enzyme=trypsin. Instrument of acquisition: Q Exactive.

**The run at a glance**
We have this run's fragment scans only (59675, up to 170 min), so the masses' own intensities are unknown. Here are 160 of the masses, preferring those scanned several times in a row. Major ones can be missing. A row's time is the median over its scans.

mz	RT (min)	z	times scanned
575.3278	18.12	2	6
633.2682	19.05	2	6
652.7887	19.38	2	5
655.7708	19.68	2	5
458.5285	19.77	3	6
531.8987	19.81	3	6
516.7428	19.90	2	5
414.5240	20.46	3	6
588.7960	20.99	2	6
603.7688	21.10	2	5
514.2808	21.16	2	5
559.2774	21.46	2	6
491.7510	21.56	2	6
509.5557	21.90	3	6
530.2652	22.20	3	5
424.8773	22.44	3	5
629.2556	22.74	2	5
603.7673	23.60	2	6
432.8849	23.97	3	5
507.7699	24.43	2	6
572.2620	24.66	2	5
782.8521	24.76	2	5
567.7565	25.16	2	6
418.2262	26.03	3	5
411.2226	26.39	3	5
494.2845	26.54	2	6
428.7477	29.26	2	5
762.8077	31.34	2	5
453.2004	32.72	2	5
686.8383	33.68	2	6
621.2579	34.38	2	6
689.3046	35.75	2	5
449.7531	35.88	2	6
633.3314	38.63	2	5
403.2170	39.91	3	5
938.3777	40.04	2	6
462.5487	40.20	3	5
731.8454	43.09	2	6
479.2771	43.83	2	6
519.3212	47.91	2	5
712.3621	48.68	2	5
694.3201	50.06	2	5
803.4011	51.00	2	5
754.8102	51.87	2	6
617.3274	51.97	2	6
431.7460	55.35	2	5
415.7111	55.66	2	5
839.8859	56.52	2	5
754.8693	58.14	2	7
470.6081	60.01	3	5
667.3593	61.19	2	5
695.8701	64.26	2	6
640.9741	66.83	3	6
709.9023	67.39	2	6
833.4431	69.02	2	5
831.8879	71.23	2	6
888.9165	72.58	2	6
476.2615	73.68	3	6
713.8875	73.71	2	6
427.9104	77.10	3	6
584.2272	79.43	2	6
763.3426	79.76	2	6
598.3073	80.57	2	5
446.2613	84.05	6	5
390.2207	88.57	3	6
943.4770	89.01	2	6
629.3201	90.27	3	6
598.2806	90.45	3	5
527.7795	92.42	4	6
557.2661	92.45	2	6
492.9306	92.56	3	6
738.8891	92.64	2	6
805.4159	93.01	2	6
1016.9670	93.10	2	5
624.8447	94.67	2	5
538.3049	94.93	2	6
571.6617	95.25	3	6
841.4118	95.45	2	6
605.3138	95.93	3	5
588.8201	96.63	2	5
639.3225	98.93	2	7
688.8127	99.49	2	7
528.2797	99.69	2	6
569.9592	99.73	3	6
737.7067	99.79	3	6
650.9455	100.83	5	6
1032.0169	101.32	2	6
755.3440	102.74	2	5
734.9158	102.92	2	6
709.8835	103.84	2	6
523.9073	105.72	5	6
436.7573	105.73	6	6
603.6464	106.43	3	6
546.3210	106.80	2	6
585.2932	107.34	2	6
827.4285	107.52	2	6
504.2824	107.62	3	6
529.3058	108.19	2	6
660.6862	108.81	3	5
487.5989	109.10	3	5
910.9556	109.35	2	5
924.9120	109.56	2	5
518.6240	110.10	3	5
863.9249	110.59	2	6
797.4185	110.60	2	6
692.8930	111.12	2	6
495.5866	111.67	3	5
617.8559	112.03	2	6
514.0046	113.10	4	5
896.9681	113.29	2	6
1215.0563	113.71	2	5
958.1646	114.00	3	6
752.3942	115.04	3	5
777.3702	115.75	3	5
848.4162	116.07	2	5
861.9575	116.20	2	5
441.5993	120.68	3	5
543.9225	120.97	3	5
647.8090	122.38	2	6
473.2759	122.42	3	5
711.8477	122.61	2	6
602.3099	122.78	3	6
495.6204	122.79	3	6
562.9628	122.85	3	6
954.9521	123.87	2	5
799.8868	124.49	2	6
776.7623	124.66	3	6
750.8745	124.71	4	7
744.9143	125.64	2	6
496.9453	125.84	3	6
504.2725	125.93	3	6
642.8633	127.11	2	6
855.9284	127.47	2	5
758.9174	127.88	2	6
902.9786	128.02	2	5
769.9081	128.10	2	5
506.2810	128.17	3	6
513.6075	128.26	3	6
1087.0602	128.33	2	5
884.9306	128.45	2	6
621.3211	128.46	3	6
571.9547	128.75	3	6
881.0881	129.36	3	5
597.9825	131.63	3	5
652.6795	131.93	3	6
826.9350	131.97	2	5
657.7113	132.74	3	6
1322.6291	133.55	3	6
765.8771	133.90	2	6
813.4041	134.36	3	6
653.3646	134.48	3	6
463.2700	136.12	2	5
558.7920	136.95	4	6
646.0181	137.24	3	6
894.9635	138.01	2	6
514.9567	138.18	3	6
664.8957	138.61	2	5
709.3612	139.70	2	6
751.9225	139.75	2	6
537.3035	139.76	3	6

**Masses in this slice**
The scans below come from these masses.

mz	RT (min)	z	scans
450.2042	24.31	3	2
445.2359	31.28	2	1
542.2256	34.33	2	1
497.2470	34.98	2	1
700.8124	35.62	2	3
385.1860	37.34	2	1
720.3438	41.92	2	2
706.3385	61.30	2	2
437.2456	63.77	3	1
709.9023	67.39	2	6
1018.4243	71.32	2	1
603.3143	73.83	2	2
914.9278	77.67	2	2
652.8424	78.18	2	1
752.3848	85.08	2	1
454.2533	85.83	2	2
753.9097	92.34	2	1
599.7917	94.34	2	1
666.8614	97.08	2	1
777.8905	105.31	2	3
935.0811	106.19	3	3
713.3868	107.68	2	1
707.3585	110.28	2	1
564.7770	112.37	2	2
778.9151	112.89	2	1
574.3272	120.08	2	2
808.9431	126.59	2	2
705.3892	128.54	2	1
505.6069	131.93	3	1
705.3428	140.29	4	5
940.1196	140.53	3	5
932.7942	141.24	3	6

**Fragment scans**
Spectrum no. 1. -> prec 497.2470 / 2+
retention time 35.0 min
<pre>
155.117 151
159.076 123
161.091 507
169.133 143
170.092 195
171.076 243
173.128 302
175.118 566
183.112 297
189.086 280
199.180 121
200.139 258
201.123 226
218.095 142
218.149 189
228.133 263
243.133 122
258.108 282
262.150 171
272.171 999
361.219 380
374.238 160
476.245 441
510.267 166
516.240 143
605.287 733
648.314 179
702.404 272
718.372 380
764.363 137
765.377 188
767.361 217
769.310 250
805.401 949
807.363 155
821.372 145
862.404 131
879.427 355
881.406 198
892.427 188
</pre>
Interpretation: TSSLEDVSR (very high)
Fragment annotation:
- y1, 175.118
- y2, 262.150
- y3, 361.219
- y4, 476.245
- y5, 605.287
- y6, 718.372
- y7, 805.401
- y8, 892.427
- b2, 189.086
- b2-H2O, 171.076
- b3-H2O, 258.108
- a2, 161.091
- internal SL-CO, 173.128
- internal SL-H2O, 183.112
- internal SL, 201.123
- internal LE, 243.133

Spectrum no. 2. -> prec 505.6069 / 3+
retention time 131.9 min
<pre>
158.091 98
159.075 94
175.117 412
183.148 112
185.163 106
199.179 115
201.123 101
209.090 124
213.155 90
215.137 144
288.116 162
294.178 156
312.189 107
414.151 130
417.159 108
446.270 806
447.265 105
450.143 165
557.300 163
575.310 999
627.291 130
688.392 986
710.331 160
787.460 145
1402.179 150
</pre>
Interpretation: TGEEPLTVLESAIR (very high)
Fragment annotation:
- y1, 175.117
- y4, 446.270
- y5, 575.310
- y6, 688.392
- y7, 787.460
- b2, 159.075
- b3, 288.116
- b4, 417.159
- b6, 627.291
- y1-NH3, 158.091
- y5-H2O, 557.300
- b7-H2O, 710.331
- internal TV, 201.123
- internal LT, 215.137
- internal PLT-H2O, 294.178
- internal PLT, 312.189

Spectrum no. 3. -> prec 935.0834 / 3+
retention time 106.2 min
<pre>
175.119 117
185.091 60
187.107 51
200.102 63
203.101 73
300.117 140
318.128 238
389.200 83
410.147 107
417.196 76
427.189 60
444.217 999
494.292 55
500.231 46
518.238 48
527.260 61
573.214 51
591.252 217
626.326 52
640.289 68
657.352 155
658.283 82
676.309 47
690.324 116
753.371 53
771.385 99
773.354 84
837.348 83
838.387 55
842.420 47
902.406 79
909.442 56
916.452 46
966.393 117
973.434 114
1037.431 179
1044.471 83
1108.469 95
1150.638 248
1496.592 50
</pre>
Interpretation: TTDVTGTIAQFTSDDGSTAEMVMPGDR (high)
Fragment annotation:
- y1, 175.119
- y4, 444.217
- b2, 203.101
- b3, 318.128
- b4, 417.196
- b5, 518.238
- b7, 676.309
- y4-NH3, 427.189
- b2-H2O, 185.091
- b3-H2O, 300.117
- b5-H2O, 500.231
- b8-H2O, 771.385
- b9-H2O, 842.420
- a4, 389.200
- internal AQ, 200.102

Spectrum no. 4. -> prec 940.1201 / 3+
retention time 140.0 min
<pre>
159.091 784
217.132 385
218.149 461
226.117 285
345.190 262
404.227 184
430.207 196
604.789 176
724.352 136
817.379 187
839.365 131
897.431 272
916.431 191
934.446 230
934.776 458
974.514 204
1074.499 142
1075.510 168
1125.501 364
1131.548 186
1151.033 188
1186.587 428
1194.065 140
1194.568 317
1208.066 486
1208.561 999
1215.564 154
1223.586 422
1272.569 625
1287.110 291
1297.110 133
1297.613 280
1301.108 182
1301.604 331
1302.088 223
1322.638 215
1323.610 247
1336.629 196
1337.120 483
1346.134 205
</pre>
Interpretation: AGPFGQLFRPDNFVFGQTGAGNNWAK + a sodium ion in place of a proton (+21.982 Da) (site open) (low)
Fragment annotation:
- y2, 218.149
- y3, 404.227
- y8, 817.379
- y19(2+), 1074.499
- y22(2+), 1223.586
- y23(2+), 1297.110
- y24(3+), 897.431
- y25(3+), 916.431
- b3, 226.117
- b5, 430.207
- b9, 974.514
- b11, 1208.561
- b11(2+), 604.789
- b12, 1322.638
- b22(2+), 1151.033
- b23(2+), 1208.066
- b24(2+), 1301.108
- b25(2+), 1336.629
- y24-NH3(2+), 1337.120
- precursor-NH3(3+), 934.446
- imm. W, 159.091
- precursor-NH3(3+) 13C, 934.776
- y23(2+) 13C, 1297.613
- b24(2+) 13C, 1301.604

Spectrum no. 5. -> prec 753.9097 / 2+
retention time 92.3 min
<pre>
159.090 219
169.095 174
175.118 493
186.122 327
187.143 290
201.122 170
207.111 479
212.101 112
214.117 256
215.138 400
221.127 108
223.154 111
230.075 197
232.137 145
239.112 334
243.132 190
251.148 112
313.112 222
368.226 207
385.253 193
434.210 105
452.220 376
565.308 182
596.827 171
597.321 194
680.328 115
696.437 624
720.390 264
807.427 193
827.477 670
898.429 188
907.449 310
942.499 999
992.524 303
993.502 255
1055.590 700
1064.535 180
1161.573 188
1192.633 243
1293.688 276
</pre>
Interpretation: NVTHIDMPLTPLR (very high)
Fragment annotation:
- y1, 175.118
- y3, 385.253
- y6, 696.437
- y7, 827.477
- y8, 942.499
- y9, 1055.590
- y10, 1192.633
- y10(2+), 596.827
- y11, 1293.688
- b2, 214.117
- b4, 452.220
- b5, 565.308
- b6, 680.328
- y3-NH3, 368.226
- b4-H2O, 434.210
- a2, 186.122
- internal LT-CO, 187.143
- internal VT, 201.122
- internal LT, 215.138
- internal HI-CO, 223.154
- internal TH, 239.112
- internal HI, 251.148

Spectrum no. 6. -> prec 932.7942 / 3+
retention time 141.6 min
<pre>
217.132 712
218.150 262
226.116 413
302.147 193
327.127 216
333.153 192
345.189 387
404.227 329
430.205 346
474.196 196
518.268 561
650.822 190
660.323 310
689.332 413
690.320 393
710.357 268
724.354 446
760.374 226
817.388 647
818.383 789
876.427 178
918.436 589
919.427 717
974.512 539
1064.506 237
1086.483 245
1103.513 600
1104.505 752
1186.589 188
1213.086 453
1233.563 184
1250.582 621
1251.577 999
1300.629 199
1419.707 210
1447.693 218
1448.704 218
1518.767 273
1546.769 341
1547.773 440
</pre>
Interpretation: AGPFGQLFRPDNFVFGQTGAGNNWAK (very high)
Fragment annotation:
- y2, 218.150
- y3, 404.227
- y4, 518.268
- y6, 689.332
- y7, 760.374
- y8, 817.388
- y9, 918.436
- y11, 1103.513
- y12, 1250.582
- b3, 226.116
- b5, 430.205
- b9, 974.512
- b11, 1186.589
- b12, 1300.629
- b12(2+), 650.822
- b13, 1447.693
- b13(2+), 724.354
- b14, 1546.769
- y11-NH3, 1086.483
- y12-NH3, 1233.563
- a13, 1419.707
- a14, 1518.767
- internal GPF, 302.147
- internal PDN, 327.127
- internal FGQ, 333.153
- internal PDNF, 474.196
- b13 13C, 1448.704
- b14 13C, 1547.773

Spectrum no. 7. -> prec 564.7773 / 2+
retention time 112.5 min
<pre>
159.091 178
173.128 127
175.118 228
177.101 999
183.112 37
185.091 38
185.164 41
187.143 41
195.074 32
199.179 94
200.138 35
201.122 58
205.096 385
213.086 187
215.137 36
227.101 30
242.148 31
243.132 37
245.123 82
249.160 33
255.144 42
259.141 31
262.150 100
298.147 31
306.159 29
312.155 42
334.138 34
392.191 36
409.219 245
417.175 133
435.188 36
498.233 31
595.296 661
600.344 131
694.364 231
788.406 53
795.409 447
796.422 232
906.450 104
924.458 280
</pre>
Interpretation: GFETVWYAR (very high)
Fragment annotation:
- y1, 175.118
- y3, 409.219
- y4, 595.296
- y4(2+), 298.147
- y5, 694.364
- y6, 795.409
- y7, 924.458
- b2, 205.096
- b3, 334.138
- b4, 435.188
- y3-NH3, 392.191
- y7-H2O, 906.450
- b4-H2O, 417.175
- a2, 177.101
- internal TV-CO, 173.128
- internal TV-H2O, 183.112
- internal TV, 201.122
- imm. W, 159.091

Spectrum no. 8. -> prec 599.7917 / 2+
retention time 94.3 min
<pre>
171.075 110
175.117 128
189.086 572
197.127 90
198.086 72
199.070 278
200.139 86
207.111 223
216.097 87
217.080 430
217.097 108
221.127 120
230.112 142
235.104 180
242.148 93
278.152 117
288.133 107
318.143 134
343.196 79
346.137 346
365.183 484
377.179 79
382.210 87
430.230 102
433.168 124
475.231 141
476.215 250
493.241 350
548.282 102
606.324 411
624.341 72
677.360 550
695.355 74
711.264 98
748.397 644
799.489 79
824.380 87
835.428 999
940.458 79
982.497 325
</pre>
Interpretation: DTFSAAIQSMK (very high)
Fragment annotation:
- y2, 278.152
- y3, 365.183
- y4, 493.241
- y5, 606.324
- y6, 677.360
- y7, 748.397
- y8, 835.428
- y9, 982.497
- b2, 217.080
- y4-H2O, 475.231
- y4-NH3, 476.215
- b2-H2O, 199.070
- b3-H2O, 346.137
- b4-H2O, 433.168
- a2, 189.086
- internal QS-H2O, 198.086
- internal FS-CO, 207.111
- internal QS, 216.097
- internal FS-H2O, 217.097
- internal SAA, 230.112
- internal FS, 235.104
- internal IQ, 242.148
- internal SAAI, 343.196
- internal FSAA, 377.179

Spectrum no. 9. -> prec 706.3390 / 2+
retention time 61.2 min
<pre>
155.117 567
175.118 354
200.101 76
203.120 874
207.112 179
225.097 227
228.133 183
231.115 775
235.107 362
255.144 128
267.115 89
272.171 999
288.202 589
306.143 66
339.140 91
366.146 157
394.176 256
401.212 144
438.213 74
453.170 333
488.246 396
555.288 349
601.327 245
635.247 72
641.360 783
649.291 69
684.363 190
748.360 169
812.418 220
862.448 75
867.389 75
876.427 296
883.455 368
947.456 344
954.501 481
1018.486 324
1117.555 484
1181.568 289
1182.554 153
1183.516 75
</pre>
Interpretation: VMYAAEM(ox)LSQPR (very high)
Fragment annotation:
- y1, 175.118
- y2, 272.171
- y7, 876.427
- y8, 947.456
- y9, 1018.486
- y10, 1181.568
- b2, 231.115
- b3, 394.176
- y2-NH3, 255.144
- y7-CH4SO, 812.418
- y8-CH4SO, 883.455
- y9-CH4SO, 954.501
- y10-CH4SO, 1117.555
- a2, 203.120
- internal YAA, 306.143
- internal MYA, 366.146

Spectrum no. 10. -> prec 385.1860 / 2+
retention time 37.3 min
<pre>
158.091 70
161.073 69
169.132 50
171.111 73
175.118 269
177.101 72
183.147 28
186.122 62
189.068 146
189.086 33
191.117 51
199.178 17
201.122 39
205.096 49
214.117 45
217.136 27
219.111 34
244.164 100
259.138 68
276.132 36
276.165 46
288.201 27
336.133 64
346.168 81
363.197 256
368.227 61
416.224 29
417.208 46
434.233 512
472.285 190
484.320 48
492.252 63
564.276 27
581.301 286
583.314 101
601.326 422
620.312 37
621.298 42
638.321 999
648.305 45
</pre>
Interpretation: MGFASTR (very high)
Fragment annotation:
- y1, 175.118
- y2, 276.165
- y3, 363.197
- y4, 434.233
- y5, 581.301
- y6, 638.321
- b2, 189.068
- b3, 336.133
- y1-NH3, 158.091
- y2-NH3, 259.138
- y3-NH3, 346.168
- y4-H2O, 416.224
- y4-NH3, 417.208
- y5-NH3, 564.276
- y6-H2O, 620.312
- y6-NH3, 621.298
- a2, 161.073
- internal GF-CO, 177.101
- internal ST, 189.086
- internal FA-CO, 191.117
- internal GF, 205.096
- internal FA, 219.111
- internal GFA, 276.132

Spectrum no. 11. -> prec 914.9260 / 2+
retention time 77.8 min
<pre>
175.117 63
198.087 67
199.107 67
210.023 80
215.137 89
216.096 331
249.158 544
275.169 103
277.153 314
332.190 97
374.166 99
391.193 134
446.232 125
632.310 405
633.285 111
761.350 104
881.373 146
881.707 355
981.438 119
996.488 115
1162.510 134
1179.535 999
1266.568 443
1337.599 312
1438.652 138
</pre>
Interpretation: YLNTASPTGYEWNGQK (very high)
Fragment annotation:
- y2, 275.169
- y3, 332.190
- y4, 446.232
- y5, 632.310
- y6, 761.350
- y8, 981.438
- y10, 1179.535
- y11, 1266.568
- y12, 1337.599
- y13, 1438.652
- b2, 277.153
- b3, 391.193
- y10-NH3, 1162.510
- b3-NH3, 374.166
- b6-NH3, 633.285
- a2, 249.158
- internal NT-H2O, 198.087
- internal PT, 199.107
- internal NT, 216.096

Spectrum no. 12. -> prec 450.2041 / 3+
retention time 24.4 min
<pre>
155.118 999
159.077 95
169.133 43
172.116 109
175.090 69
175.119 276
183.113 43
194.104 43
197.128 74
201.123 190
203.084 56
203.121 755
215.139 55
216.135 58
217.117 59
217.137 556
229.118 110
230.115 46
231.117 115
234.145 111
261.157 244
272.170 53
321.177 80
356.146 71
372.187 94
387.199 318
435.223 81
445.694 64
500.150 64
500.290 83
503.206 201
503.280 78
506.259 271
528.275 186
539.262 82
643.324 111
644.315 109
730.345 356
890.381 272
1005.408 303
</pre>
Interpretation: VMIDC(cam)SHANSSK (very high)
Fragment annotation:
- y2, 234.145
- y3, 321.177
- y4, 435.223
- y5, 506.259
- y6, 643.324
- y7, 730.345
- y8, 890.381
- y8(2+), 445.694
- y9, 1005.408
- y9(2+), 503.206
- b2, 231.117
- y2-H2O, 216.135
- y2-NH3, 217.117
- a2, 203.121
- internal ID-CO, 201.123
- internal ID, 229.118

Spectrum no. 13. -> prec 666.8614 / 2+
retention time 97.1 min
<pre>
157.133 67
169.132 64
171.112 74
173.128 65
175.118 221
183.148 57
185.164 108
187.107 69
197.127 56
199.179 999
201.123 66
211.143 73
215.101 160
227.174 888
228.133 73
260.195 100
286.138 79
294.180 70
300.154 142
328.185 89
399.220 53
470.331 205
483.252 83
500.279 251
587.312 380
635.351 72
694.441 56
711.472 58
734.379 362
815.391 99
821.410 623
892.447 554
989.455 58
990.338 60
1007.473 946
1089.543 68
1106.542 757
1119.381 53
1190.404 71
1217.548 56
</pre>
Interpretation: LLVDASFSPVER (very high)
Fragment annotation:
- y1, 175.118
- y4, 500.279
- y5, 587.312
- y6, 734.379
- y7, 821.410
- y8, 892.447
- y9, 1007.473
- y10, 1106.542
- b2, 227.174
- y4-NH3, 483.252
- y9-H2O, 989.455
- a2, 199.179
- internal PV-CO, 169.132
- internal VD-CO, 187.107
- internal PV, 197.127
- internal VD, 215.101
- internal VDA, 286.138
- internal LVD, 328.185
- internal LVDA, 399.220

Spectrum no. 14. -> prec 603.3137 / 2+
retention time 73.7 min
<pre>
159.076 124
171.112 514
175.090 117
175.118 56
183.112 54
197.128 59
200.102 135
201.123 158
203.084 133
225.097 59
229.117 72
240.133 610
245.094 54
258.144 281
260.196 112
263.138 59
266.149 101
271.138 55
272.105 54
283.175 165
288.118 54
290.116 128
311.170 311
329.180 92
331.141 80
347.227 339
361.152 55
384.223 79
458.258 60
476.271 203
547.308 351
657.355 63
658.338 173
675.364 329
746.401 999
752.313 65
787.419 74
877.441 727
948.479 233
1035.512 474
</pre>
Interpretation: GLSAMAQAESLK (very high)
Fragment annotation:
- y2, 260.196
- y3, 347.227
- y4, 476.271
- y5, 547.308
- y6, 675.364
- y7, 746.401
- y8, 877.441
- y9, 948.479
- y10, 1035.512
- b2, 171.112
- b3, 258.144
- b4, 329.180
- y4-H2O, 458.258
- y6-H2O, 657.355
- y6-NH3, 658.338
- b3-H2O, 240.133
- b4-H2O, 311.170
- internal SA, 159.076
- internal AM-CO, 175.090
- internal LS-H2O, 183.112
- internal AQ, 200.102
- internal LS, 201.123
- internal AM, 203.084
- internal AQA, 271.138
- internal SAM-H2O, 272.105
- internal AES, 288.118
- internal SAM, 290.116
- internal MAQ, 331.141
- internal SAMA, 361.152

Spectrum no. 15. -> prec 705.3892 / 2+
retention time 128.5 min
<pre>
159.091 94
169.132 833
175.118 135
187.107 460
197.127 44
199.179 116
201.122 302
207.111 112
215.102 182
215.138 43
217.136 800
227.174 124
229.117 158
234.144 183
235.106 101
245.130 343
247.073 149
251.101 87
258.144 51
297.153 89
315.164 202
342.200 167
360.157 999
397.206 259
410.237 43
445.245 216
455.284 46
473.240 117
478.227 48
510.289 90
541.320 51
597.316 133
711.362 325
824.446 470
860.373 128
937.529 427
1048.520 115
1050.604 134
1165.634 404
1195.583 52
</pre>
Interpretation: LMDIIINSLYSK (very high)
Fragment annotation:
- y2, 234.144
- y3, 397.206
- y4, 510.289
- y5, 597.316
- y6, 711.362
- y7, 824.446
- y8, 937.529
- y9, 1050.604
- y10, 1165.634
- b2, 245.130
- b3, 360.157
- b4, 473.240
- a2, 217.136
- a4, 445.245
- internal II-CO, 199.179
- internal SL, 201.122
- internal II, 227.174
- internal DI, 229.117
- internal MD, 247.073
- internal YS, 251.101
- internal INS-H2O, 297.153
- internal INS, 315.164
- internal DII, 342.200
- internal DIII, 455.284
- internal NSLY, 478.227

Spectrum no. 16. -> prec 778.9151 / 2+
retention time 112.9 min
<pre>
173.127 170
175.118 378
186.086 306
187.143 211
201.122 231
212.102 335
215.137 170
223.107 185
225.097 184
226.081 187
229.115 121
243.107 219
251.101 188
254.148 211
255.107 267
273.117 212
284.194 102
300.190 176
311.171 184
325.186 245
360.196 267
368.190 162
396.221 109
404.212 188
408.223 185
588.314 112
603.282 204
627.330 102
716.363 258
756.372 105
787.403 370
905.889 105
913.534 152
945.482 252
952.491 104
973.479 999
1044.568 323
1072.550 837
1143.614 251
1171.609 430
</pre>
Interpretation: GQSLVVWAINEGQR (very high)
Fragment annotation:
- y1, 175.118
- y3, 360.196
- y5, 603.282
- y6, 716.363
- y7, 787.403
- y8, 973.479
- y9, 1072.550
- y10, 1171.609
- b2, 186.086
- b3, 273.117
- b3-H2O, 255.107
- b4-H2O, 368.190
- internal SL-CO, 173.127
- internal SL, 201.122
- internal SLV, 300.190

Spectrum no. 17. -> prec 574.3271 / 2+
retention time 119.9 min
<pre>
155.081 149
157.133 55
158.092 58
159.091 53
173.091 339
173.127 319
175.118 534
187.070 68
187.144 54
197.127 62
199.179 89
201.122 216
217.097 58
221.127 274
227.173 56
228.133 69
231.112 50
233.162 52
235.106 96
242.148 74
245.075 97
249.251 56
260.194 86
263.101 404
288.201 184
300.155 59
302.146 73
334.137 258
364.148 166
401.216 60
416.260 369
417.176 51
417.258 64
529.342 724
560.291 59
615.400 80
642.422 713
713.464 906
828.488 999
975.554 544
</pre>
Interpretation: ATFDALLQLR (very high)
Fragment annotation:
- y1, 175.118
- y2, 288.201
- y3, 416.260
- y4, 529.342
- y5, 642.422
- y6, 713.464
- y7, 828.488
- y8, 975.554
- b2, 173.091
- y1-NH3, 158.092
- b2-H2O, 155.081
- b3-H2O, 302.146
- b4-H2O, 417.176
- internal DA, 187.070
- internal LL-CO, 199.179
- internal LL, 227.173
- internal FD-CO, 235.106
- internal LQ, 242.148
- internal FD, 263.101
- internal DAL, 300.155
- internal FDA, 334.137
- internal TFD, 364.148

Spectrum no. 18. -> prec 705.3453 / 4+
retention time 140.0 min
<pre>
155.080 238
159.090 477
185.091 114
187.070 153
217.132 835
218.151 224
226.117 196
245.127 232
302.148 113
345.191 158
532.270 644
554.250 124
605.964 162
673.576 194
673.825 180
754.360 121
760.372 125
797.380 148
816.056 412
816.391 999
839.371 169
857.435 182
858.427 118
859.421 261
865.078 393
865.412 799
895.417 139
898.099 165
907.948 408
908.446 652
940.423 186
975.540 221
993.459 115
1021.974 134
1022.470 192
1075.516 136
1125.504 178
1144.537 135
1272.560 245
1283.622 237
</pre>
Interpretation: none found

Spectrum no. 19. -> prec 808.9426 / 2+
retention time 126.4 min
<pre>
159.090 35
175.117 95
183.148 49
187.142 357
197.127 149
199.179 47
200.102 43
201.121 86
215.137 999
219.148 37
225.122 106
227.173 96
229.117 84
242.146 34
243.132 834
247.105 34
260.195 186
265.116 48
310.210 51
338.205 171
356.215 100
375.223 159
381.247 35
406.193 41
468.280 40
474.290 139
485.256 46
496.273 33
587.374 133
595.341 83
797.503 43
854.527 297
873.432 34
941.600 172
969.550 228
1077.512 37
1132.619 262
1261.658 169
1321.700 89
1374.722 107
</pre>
Interpretation: EILEYDGPILVDIK (very high)
Fragment annotation:
- y2, 260.195
- y3, 375.223
- y4, 474.290
- y5, 587.374
- y7, 797.503
- y8, 854.527
- y9, 969.550
- y10, 1132.619
- y11, 1261.658
- y12, 1374.722
- b2, 243.132
- b3, 356.215
- b4, 485.256
- b2-H2O, 225.122
- b3-H2O, 338.205
- a2, 215.137
- internal IL-CO, 199.179
- internal DI-CO, 201.121
- internal IL, 227.173
- internal DI, 229.117
- internal GPIL, 381.247
- internal LEY, 406.193

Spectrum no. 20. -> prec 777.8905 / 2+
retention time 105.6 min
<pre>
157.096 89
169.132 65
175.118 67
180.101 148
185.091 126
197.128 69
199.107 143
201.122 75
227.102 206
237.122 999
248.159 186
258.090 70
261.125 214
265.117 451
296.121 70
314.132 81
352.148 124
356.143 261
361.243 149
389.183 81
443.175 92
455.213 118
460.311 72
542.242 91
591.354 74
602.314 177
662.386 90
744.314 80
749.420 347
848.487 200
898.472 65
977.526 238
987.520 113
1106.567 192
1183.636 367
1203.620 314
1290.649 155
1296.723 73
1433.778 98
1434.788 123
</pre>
Interpretation: TYSPEEVSAMVLTK (very high)
Fragment annotation:
- y2, 248.159
- y3, 361.243
- y4, 460.311
- y5, 591.354
- y6, 662.386
- y7, 749.420
- y8, 848.487
- y9, 977.526
- y10, 1106.567
- y11, 1203.620
- y11(2+), 602.314
- y12, 1290.649
- b2, 265.117
- b3, 352.148
- a2, 237.122
- internal SP-CO, 157.096
- internal SP, 185.091
- internal PE-CO, 199.107
- internal PE, 227.102
- internal SPE-H2O, 296.121
- internal SPE, 314.132
- internal PEE, 356.143
- internal VSAM, 389.183
- internal SPEE, 443.175
- internal PEEV, 455.213
- internal PEEVS, 542.242

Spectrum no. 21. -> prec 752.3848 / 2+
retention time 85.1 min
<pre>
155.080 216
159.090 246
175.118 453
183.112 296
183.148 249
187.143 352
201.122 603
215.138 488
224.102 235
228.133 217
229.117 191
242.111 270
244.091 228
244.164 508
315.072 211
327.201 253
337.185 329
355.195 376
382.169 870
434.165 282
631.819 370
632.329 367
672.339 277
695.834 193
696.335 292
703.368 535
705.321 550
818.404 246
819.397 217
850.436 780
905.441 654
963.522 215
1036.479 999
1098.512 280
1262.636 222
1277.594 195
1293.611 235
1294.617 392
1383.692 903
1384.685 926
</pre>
Interpretation: LPGSIMSLSNTGGGGR (very high)
Fragment annotation:
- y1, 175.118
- y8, 705.321
- y9, 818.404
- y10, 905.441
- y11, 1036.479
- y14, 1293.611
- y15(2+), 695.834
- b4, 355.195
- b4-H2O, 337.185
- a2, 183.148
- a4, 327.201
- internal PGS-H2O, 224.102
- internal PGS, 242.111
- y15(2+) 13C, 696.335

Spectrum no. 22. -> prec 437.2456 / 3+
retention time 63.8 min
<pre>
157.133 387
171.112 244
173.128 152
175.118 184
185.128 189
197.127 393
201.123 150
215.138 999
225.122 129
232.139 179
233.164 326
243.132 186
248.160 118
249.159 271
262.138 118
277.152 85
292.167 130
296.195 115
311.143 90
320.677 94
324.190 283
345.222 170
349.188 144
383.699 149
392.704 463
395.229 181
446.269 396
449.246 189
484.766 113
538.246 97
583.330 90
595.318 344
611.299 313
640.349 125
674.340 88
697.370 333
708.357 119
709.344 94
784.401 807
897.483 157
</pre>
Interpretation: EIVALSGGHTLGR (very high)
Fragment annotation:
- y1, 175.118
- y2, 232.139
- y3, 345.222
- y4, 446.269
- y5, 583.330
- y5(2+), 292.167
- y6, 640.349
- y6(2+), 320.677
- y7, 697.370
- y7(2+), 349.188
- y8, 784.401
- y8(2+), 392.704
- y9, 897.483
- y9(2+), 449.246
- y10(2+), 484.766
- b2, 243.132
- y8-H2O(2+), 383.699
- b2-H2O, 225.122
- b3-H2O, 324.190
- b4-H2O, 395.229
- a2, 215.138
- internal AL-CO, 157.133
- internal VA, 171.112
- internal LS-CO, 173.128
- internal AL, 185.128
- internal LS, 201.123

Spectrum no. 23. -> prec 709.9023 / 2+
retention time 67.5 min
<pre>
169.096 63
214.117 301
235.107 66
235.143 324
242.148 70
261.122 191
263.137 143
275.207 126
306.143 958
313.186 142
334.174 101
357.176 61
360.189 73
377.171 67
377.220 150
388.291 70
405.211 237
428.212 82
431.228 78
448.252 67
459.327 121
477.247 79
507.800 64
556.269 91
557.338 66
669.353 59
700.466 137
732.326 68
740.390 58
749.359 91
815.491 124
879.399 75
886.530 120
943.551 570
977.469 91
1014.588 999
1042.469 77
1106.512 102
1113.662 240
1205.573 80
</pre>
Interpretation: AAYVAGADLQALKK (very high)
Fragment annotation:
- y2, 275.207
- y3, 388.291
- y4, 459.327
- y6, 700.466
- y7, 815.491
- y8, 886.530
- y9, 943.551
- y10, 1014.588
- y10(2+), 507.800
- y11, 1113.662
- y11(2+), 557.338
- b3, 306.143
- b4, 405.211
- internal AY, 235.107
- internal YV-CO, 235.143
- internal LQ, 242.148
- internal YV, 263.137
- internal LQA, 313.186
- internal AYV, 334.174
- internal DLQ, 357.176
- internal ADLQ, 428.212

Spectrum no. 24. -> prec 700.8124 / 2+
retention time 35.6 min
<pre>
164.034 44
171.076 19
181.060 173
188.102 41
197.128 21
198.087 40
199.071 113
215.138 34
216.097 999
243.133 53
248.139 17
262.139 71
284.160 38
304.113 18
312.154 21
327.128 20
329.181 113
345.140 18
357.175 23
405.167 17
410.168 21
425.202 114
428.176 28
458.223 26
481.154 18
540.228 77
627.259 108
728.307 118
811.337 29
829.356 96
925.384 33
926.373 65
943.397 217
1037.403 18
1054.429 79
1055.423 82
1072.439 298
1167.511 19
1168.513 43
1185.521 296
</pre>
Interpretation: SQIENTTSDYDK (very high)
Fragment annotation:
- y2, 262.139
- y3, 425.202
- y4, 540.228
- y5, 627.259
- y6, 728.307
- y7, 829.356
- y8, 943.397
- y9, 1072.439
- y10, 1185.521
- b2, 216.097
- b3, 329.181
- b4, 458.223
- y7-H2O, 811.337
- y8-H2O, 925.384
- y8-NH3, 926.373
- y9-H2O, 1054.429
- y10-H2O, 1167.511
- b2-H2O, 198.087
- b2-NH3, 199.071
- b3-NH3, 312.154
- a2, 188.102
- internal IE-CO, 215.138
- internal IE, 243.133
- internal TSD, 304.113
- internal ENT-H2O, 327.128
- internal ENT, 345.140
- internal IEN, 357.175
- internal SDYD, 481.154

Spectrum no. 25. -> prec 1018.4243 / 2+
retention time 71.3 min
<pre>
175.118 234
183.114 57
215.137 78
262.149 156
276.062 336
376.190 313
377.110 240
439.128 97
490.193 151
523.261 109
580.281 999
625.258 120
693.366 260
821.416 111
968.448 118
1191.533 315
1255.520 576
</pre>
Interpretation: LTC(cam)DYQGDDM(ox)QIGFNSR (very high)
Fragment annotation:
- y1, 175.118
- y2, 262.149
- y3, 376.190
- y4, 523.261
- y5, 580.281
- y6, 693.366
- y7, 821.416
- y8, 968.448
- y11, 1255.520
- b2, 215.137
- b4, 490.193
- y11-CH4SO, 1191.533
- internal C(cam)D, 276.062
- internal TC(cam)D, 377.110
- internal C(cam)DY, 439.128

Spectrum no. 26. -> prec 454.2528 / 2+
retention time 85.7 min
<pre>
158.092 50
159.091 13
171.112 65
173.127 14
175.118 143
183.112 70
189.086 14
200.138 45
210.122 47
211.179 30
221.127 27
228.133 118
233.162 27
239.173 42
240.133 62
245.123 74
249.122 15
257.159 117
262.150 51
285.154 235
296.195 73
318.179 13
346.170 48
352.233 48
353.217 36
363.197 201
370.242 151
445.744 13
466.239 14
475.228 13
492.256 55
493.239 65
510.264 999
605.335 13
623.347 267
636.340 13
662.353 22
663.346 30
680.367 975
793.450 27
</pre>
Interpretation: GGLGIFTSR (very high)
Fragment annotation:
- y1, 175.118
- y2, 262.150
- y3, 363.197
- y4, 510.264
- y5, 623.347
- y6, 680.367
- y7, 793.450
- b3, 228.133
- b4, 285.154
- y1-NH3, 158.092
- y2-NH3, 245.123
- y3-NH3, 346.170
- y4-H2O, 492.256
- y4-NH3, 493.239
- y5-H2O, 605.335
- y6-H2O, 662.353
- y6-NH3, 663.346
- b3-H2O, 210.122
- a3, 200.138
- a4, 257.159
- internal GL, 171.112
- internal TS, 189.086
- internal FT-CO, 221.127
- internal FT, 249.122
- internal GIF, 318.179

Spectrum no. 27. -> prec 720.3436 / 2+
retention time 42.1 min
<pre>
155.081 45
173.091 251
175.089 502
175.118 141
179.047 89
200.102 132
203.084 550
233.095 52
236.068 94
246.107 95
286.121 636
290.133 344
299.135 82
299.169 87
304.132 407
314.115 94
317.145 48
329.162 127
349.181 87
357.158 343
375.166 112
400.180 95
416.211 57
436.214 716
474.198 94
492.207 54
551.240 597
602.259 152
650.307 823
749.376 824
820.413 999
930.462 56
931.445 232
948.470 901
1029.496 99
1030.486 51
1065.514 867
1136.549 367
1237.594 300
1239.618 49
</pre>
Interpretation: AM(ox)TATQAVVDSSSR (high)
Fragment annotation:
- y1, 175.118
- y3, 349.181
- y4, 436.214
- y5, 551.240
- y6, 650.307
- y7, 749.376
- y8, 820.413
- y9, 948.470
- b5, 492.207
- y9-H2O, 930.462
- y9-NH3, 931.445
- b2-CH4SO, 155.081
- b5-H2O, 474.198
- b6-H2O, 602.259
- internal TA, 173.091
- internal QA, 200.102
- internal QAV, 299.169

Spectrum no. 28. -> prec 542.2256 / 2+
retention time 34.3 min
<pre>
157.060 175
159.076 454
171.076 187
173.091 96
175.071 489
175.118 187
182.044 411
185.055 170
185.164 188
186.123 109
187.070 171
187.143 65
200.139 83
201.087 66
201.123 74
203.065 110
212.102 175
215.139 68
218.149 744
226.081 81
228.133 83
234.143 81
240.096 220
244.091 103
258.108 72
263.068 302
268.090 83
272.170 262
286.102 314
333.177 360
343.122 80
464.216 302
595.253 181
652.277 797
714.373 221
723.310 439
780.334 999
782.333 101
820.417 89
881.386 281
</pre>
Interpretation: DSTGAGMMDAK (very high)
Fragment annotation:
- y2, 218.149
- y3, 333.177
- y4, 464.216
- y5, 595.253
- y6, 652.277
- y7, 723.310
- y8, 780.334
- y9, 881.386
- b2, 203.065
- y2-H2O, 200.139
- y2-NH3, 201.123
- b2-H2O, 185.055
- b3-H2O, 286.102
- b4-H2O, 343.122
- a2, 175.071
- internal TG, 159.076
- internal DA, 187.070

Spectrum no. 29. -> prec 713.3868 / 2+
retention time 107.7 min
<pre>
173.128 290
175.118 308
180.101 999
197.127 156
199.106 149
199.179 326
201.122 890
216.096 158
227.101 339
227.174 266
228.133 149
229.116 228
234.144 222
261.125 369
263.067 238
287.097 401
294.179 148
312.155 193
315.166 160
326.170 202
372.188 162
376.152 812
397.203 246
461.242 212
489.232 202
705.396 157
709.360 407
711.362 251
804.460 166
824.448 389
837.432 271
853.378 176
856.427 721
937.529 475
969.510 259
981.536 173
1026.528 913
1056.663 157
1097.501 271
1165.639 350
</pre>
Compared with scan 15, this peptide measures about 16.00 Da heavier. Recurring here: scan 15's y2, y3, y6, y7, y8 and y10. Shifted by that mass: that scan's b2 to 261.125, b3 to 376.152, b4 to 489.232.
Interpretation: LM(ox)DIIINSLYSK (very high)
Fragment annotation:
- y2, 234.144
- y3, 397.203
- y6, 711.362
- y7, 824.448
- y8, 937.529
- y10, 1165.639
- b2, 261.125
- b3, 376.152
- b4, 489.232
- b2-CH4SO, 197.127
- b3-CH4SO, 312.155
- a4, 461.242
- internal INS, 315.166

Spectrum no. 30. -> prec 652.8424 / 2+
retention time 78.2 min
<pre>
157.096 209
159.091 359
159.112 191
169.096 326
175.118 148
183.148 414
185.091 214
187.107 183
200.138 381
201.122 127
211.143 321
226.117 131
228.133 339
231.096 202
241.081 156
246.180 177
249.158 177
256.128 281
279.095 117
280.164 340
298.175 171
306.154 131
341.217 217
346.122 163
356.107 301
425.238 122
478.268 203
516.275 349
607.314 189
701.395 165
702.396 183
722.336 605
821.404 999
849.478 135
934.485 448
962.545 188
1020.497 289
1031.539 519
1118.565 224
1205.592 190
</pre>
Interpretation: VSSPLVDE(me)SMVK (very low); VSSPLVD(me)ESMVK (very low)
Positional isomers that this scan does not fully resolve.
Fragment annotation (best match):
- y2, 246.180
- y5, 607.314
- y6, 722.336
- y7, 821.404
- y8, 934.485
- y9, 1031.539
- y9(2+), 516.275
- y10, 1118.565
- y11, 1205.592
- b2, 187.107
- b2-H2O, 169.096
- b3-H2O, 256.128
- a2, 159.112
- internal SP-CO, 157.096
- internal PL-CO, 183.148
- internal SP, 185.091
- internal PL, 211.143
- internal E(me)S, 231.096
- internal SPL-H2O, 280.164
- internal SPL, 298.175
- internal DE(me)S, 346.122
- internal PLVD, 425.238

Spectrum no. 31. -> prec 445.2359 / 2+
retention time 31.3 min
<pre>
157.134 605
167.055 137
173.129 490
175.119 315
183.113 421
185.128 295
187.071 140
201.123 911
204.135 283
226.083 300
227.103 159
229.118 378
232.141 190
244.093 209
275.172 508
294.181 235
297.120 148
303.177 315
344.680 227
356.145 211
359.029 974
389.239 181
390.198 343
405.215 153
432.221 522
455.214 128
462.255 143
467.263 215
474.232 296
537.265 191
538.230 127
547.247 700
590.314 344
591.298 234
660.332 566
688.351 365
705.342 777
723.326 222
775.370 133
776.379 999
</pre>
Interpretation: LSPEDLSK via the M+1 peak (low); LSPEEVSK via the M+1 peak (very low)
Another sequence also explains some of the peaks.
Fragment annotation (best match):
- y4, 462.255
- y5, 591.298
- y6, 688.351
- y6(2+), 344.680
- b2, 201.123
- b2-H2O, 183.113
- a2, 173.129
- internal PEDL, 455.214

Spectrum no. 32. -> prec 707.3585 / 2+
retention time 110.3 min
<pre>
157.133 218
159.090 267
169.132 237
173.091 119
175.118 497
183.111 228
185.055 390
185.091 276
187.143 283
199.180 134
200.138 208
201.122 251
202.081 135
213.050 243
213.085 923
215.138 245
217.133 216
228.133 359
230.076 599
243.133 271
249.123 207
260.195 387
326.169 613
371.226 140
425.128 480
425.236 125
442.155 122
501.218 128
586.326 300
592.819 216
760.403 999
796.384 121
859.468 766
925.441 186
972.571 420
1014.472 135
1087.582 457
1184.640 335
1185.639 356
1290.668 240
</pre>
Interpretation: DNPDLVEELEVK(me) (very low); DNPDLVEELE(me)VK (very low)
Positional isomers that this scan does not fully resolve.
Fragment annotation (best match):
- y2, 260.195
- y6, 760.403
- y7, 859.468
- y9, 1087.582
- y10, 1184.640
- y10(2+), 592.819
- b2, 230.076
- b4, 442.155
- y3-H2O, 371.226
- b2-NH3, 213.050
- b4-NH3, 425.128
- a2, 202.081
- internal PD-CO, 185.091
- internal PD, 213.085
- internal EL-CO, 215.138
- internal EL, 243.133
- internal PDL, 326.169
- internal PDLV, 425.236
- internal EELE, 501.218
- y10 13C, 1185.639

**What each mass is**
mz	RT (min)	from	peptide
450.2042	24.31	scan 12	VMIDC(cam)SHANSSK
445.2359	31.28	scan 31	LSPEDLSK via the M+1 peak (only a guess)
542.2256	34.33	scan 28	DSTGAGMMDAK
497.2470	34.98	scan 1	TSSLEDVSR
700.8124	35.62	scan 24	SQIENTTSDYDK
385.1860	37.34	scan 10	MGFASTR
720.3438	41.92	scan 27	AM(ox)TATQAVVDSSSR
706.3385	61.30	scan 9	VMYAAEM(ox)LSQPR
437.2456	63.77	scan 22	EIVALSGGHTLGR
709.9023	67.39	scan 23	AAYVAGADLQALKK
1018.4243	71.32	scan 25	LTC(cam)DYQGDDM(ox)QIGFNSR
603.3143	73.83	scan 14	GLSAMAQAESLK
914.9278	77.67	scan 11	YLNTASPTGYEWNGQK
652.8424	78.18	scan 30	VSSPLVDE(me)SMVK (only a guess)
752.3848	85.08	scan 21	LPGSIMSLSNTGGGGR
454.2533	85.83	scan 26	GGLGIFTSR
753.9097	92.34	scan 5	NVTHIDMPLTPLR
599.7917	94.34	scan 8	DTFSAAIQSMK
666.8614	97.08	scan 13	LLVDASFSPVER
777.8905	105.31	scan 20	TYSPEEVSAMVLTK
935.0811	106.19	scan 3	TTDVTGTIAQFTSDDGSTAEMVMPGDR
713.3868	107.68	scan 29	LM(ox)DIIINSLYSK
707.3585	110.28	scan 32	DNPDLVEELEVK(me) (only a guess)
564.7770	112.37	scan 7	GFETVWYAR
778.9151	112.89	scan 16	GQSLVVWAINEGQR
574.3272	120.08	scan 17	ATFDALLQLR
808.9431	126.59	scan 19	EILEYDGPILVDIK
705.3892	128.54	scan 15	LMDIIINSLYSK
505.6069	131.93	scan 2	TGEEPLTVLESAIR
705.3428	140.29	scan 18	no label
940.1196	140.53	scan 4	AGPFGQLFRPDNFVFGQTGAGNNWAK + a sodium ion in place of a proton (+21.982 Da) (site open) (only a guess)
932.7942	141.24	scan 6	AGPFGQLFRPDNFVFGQTGAGNNWAK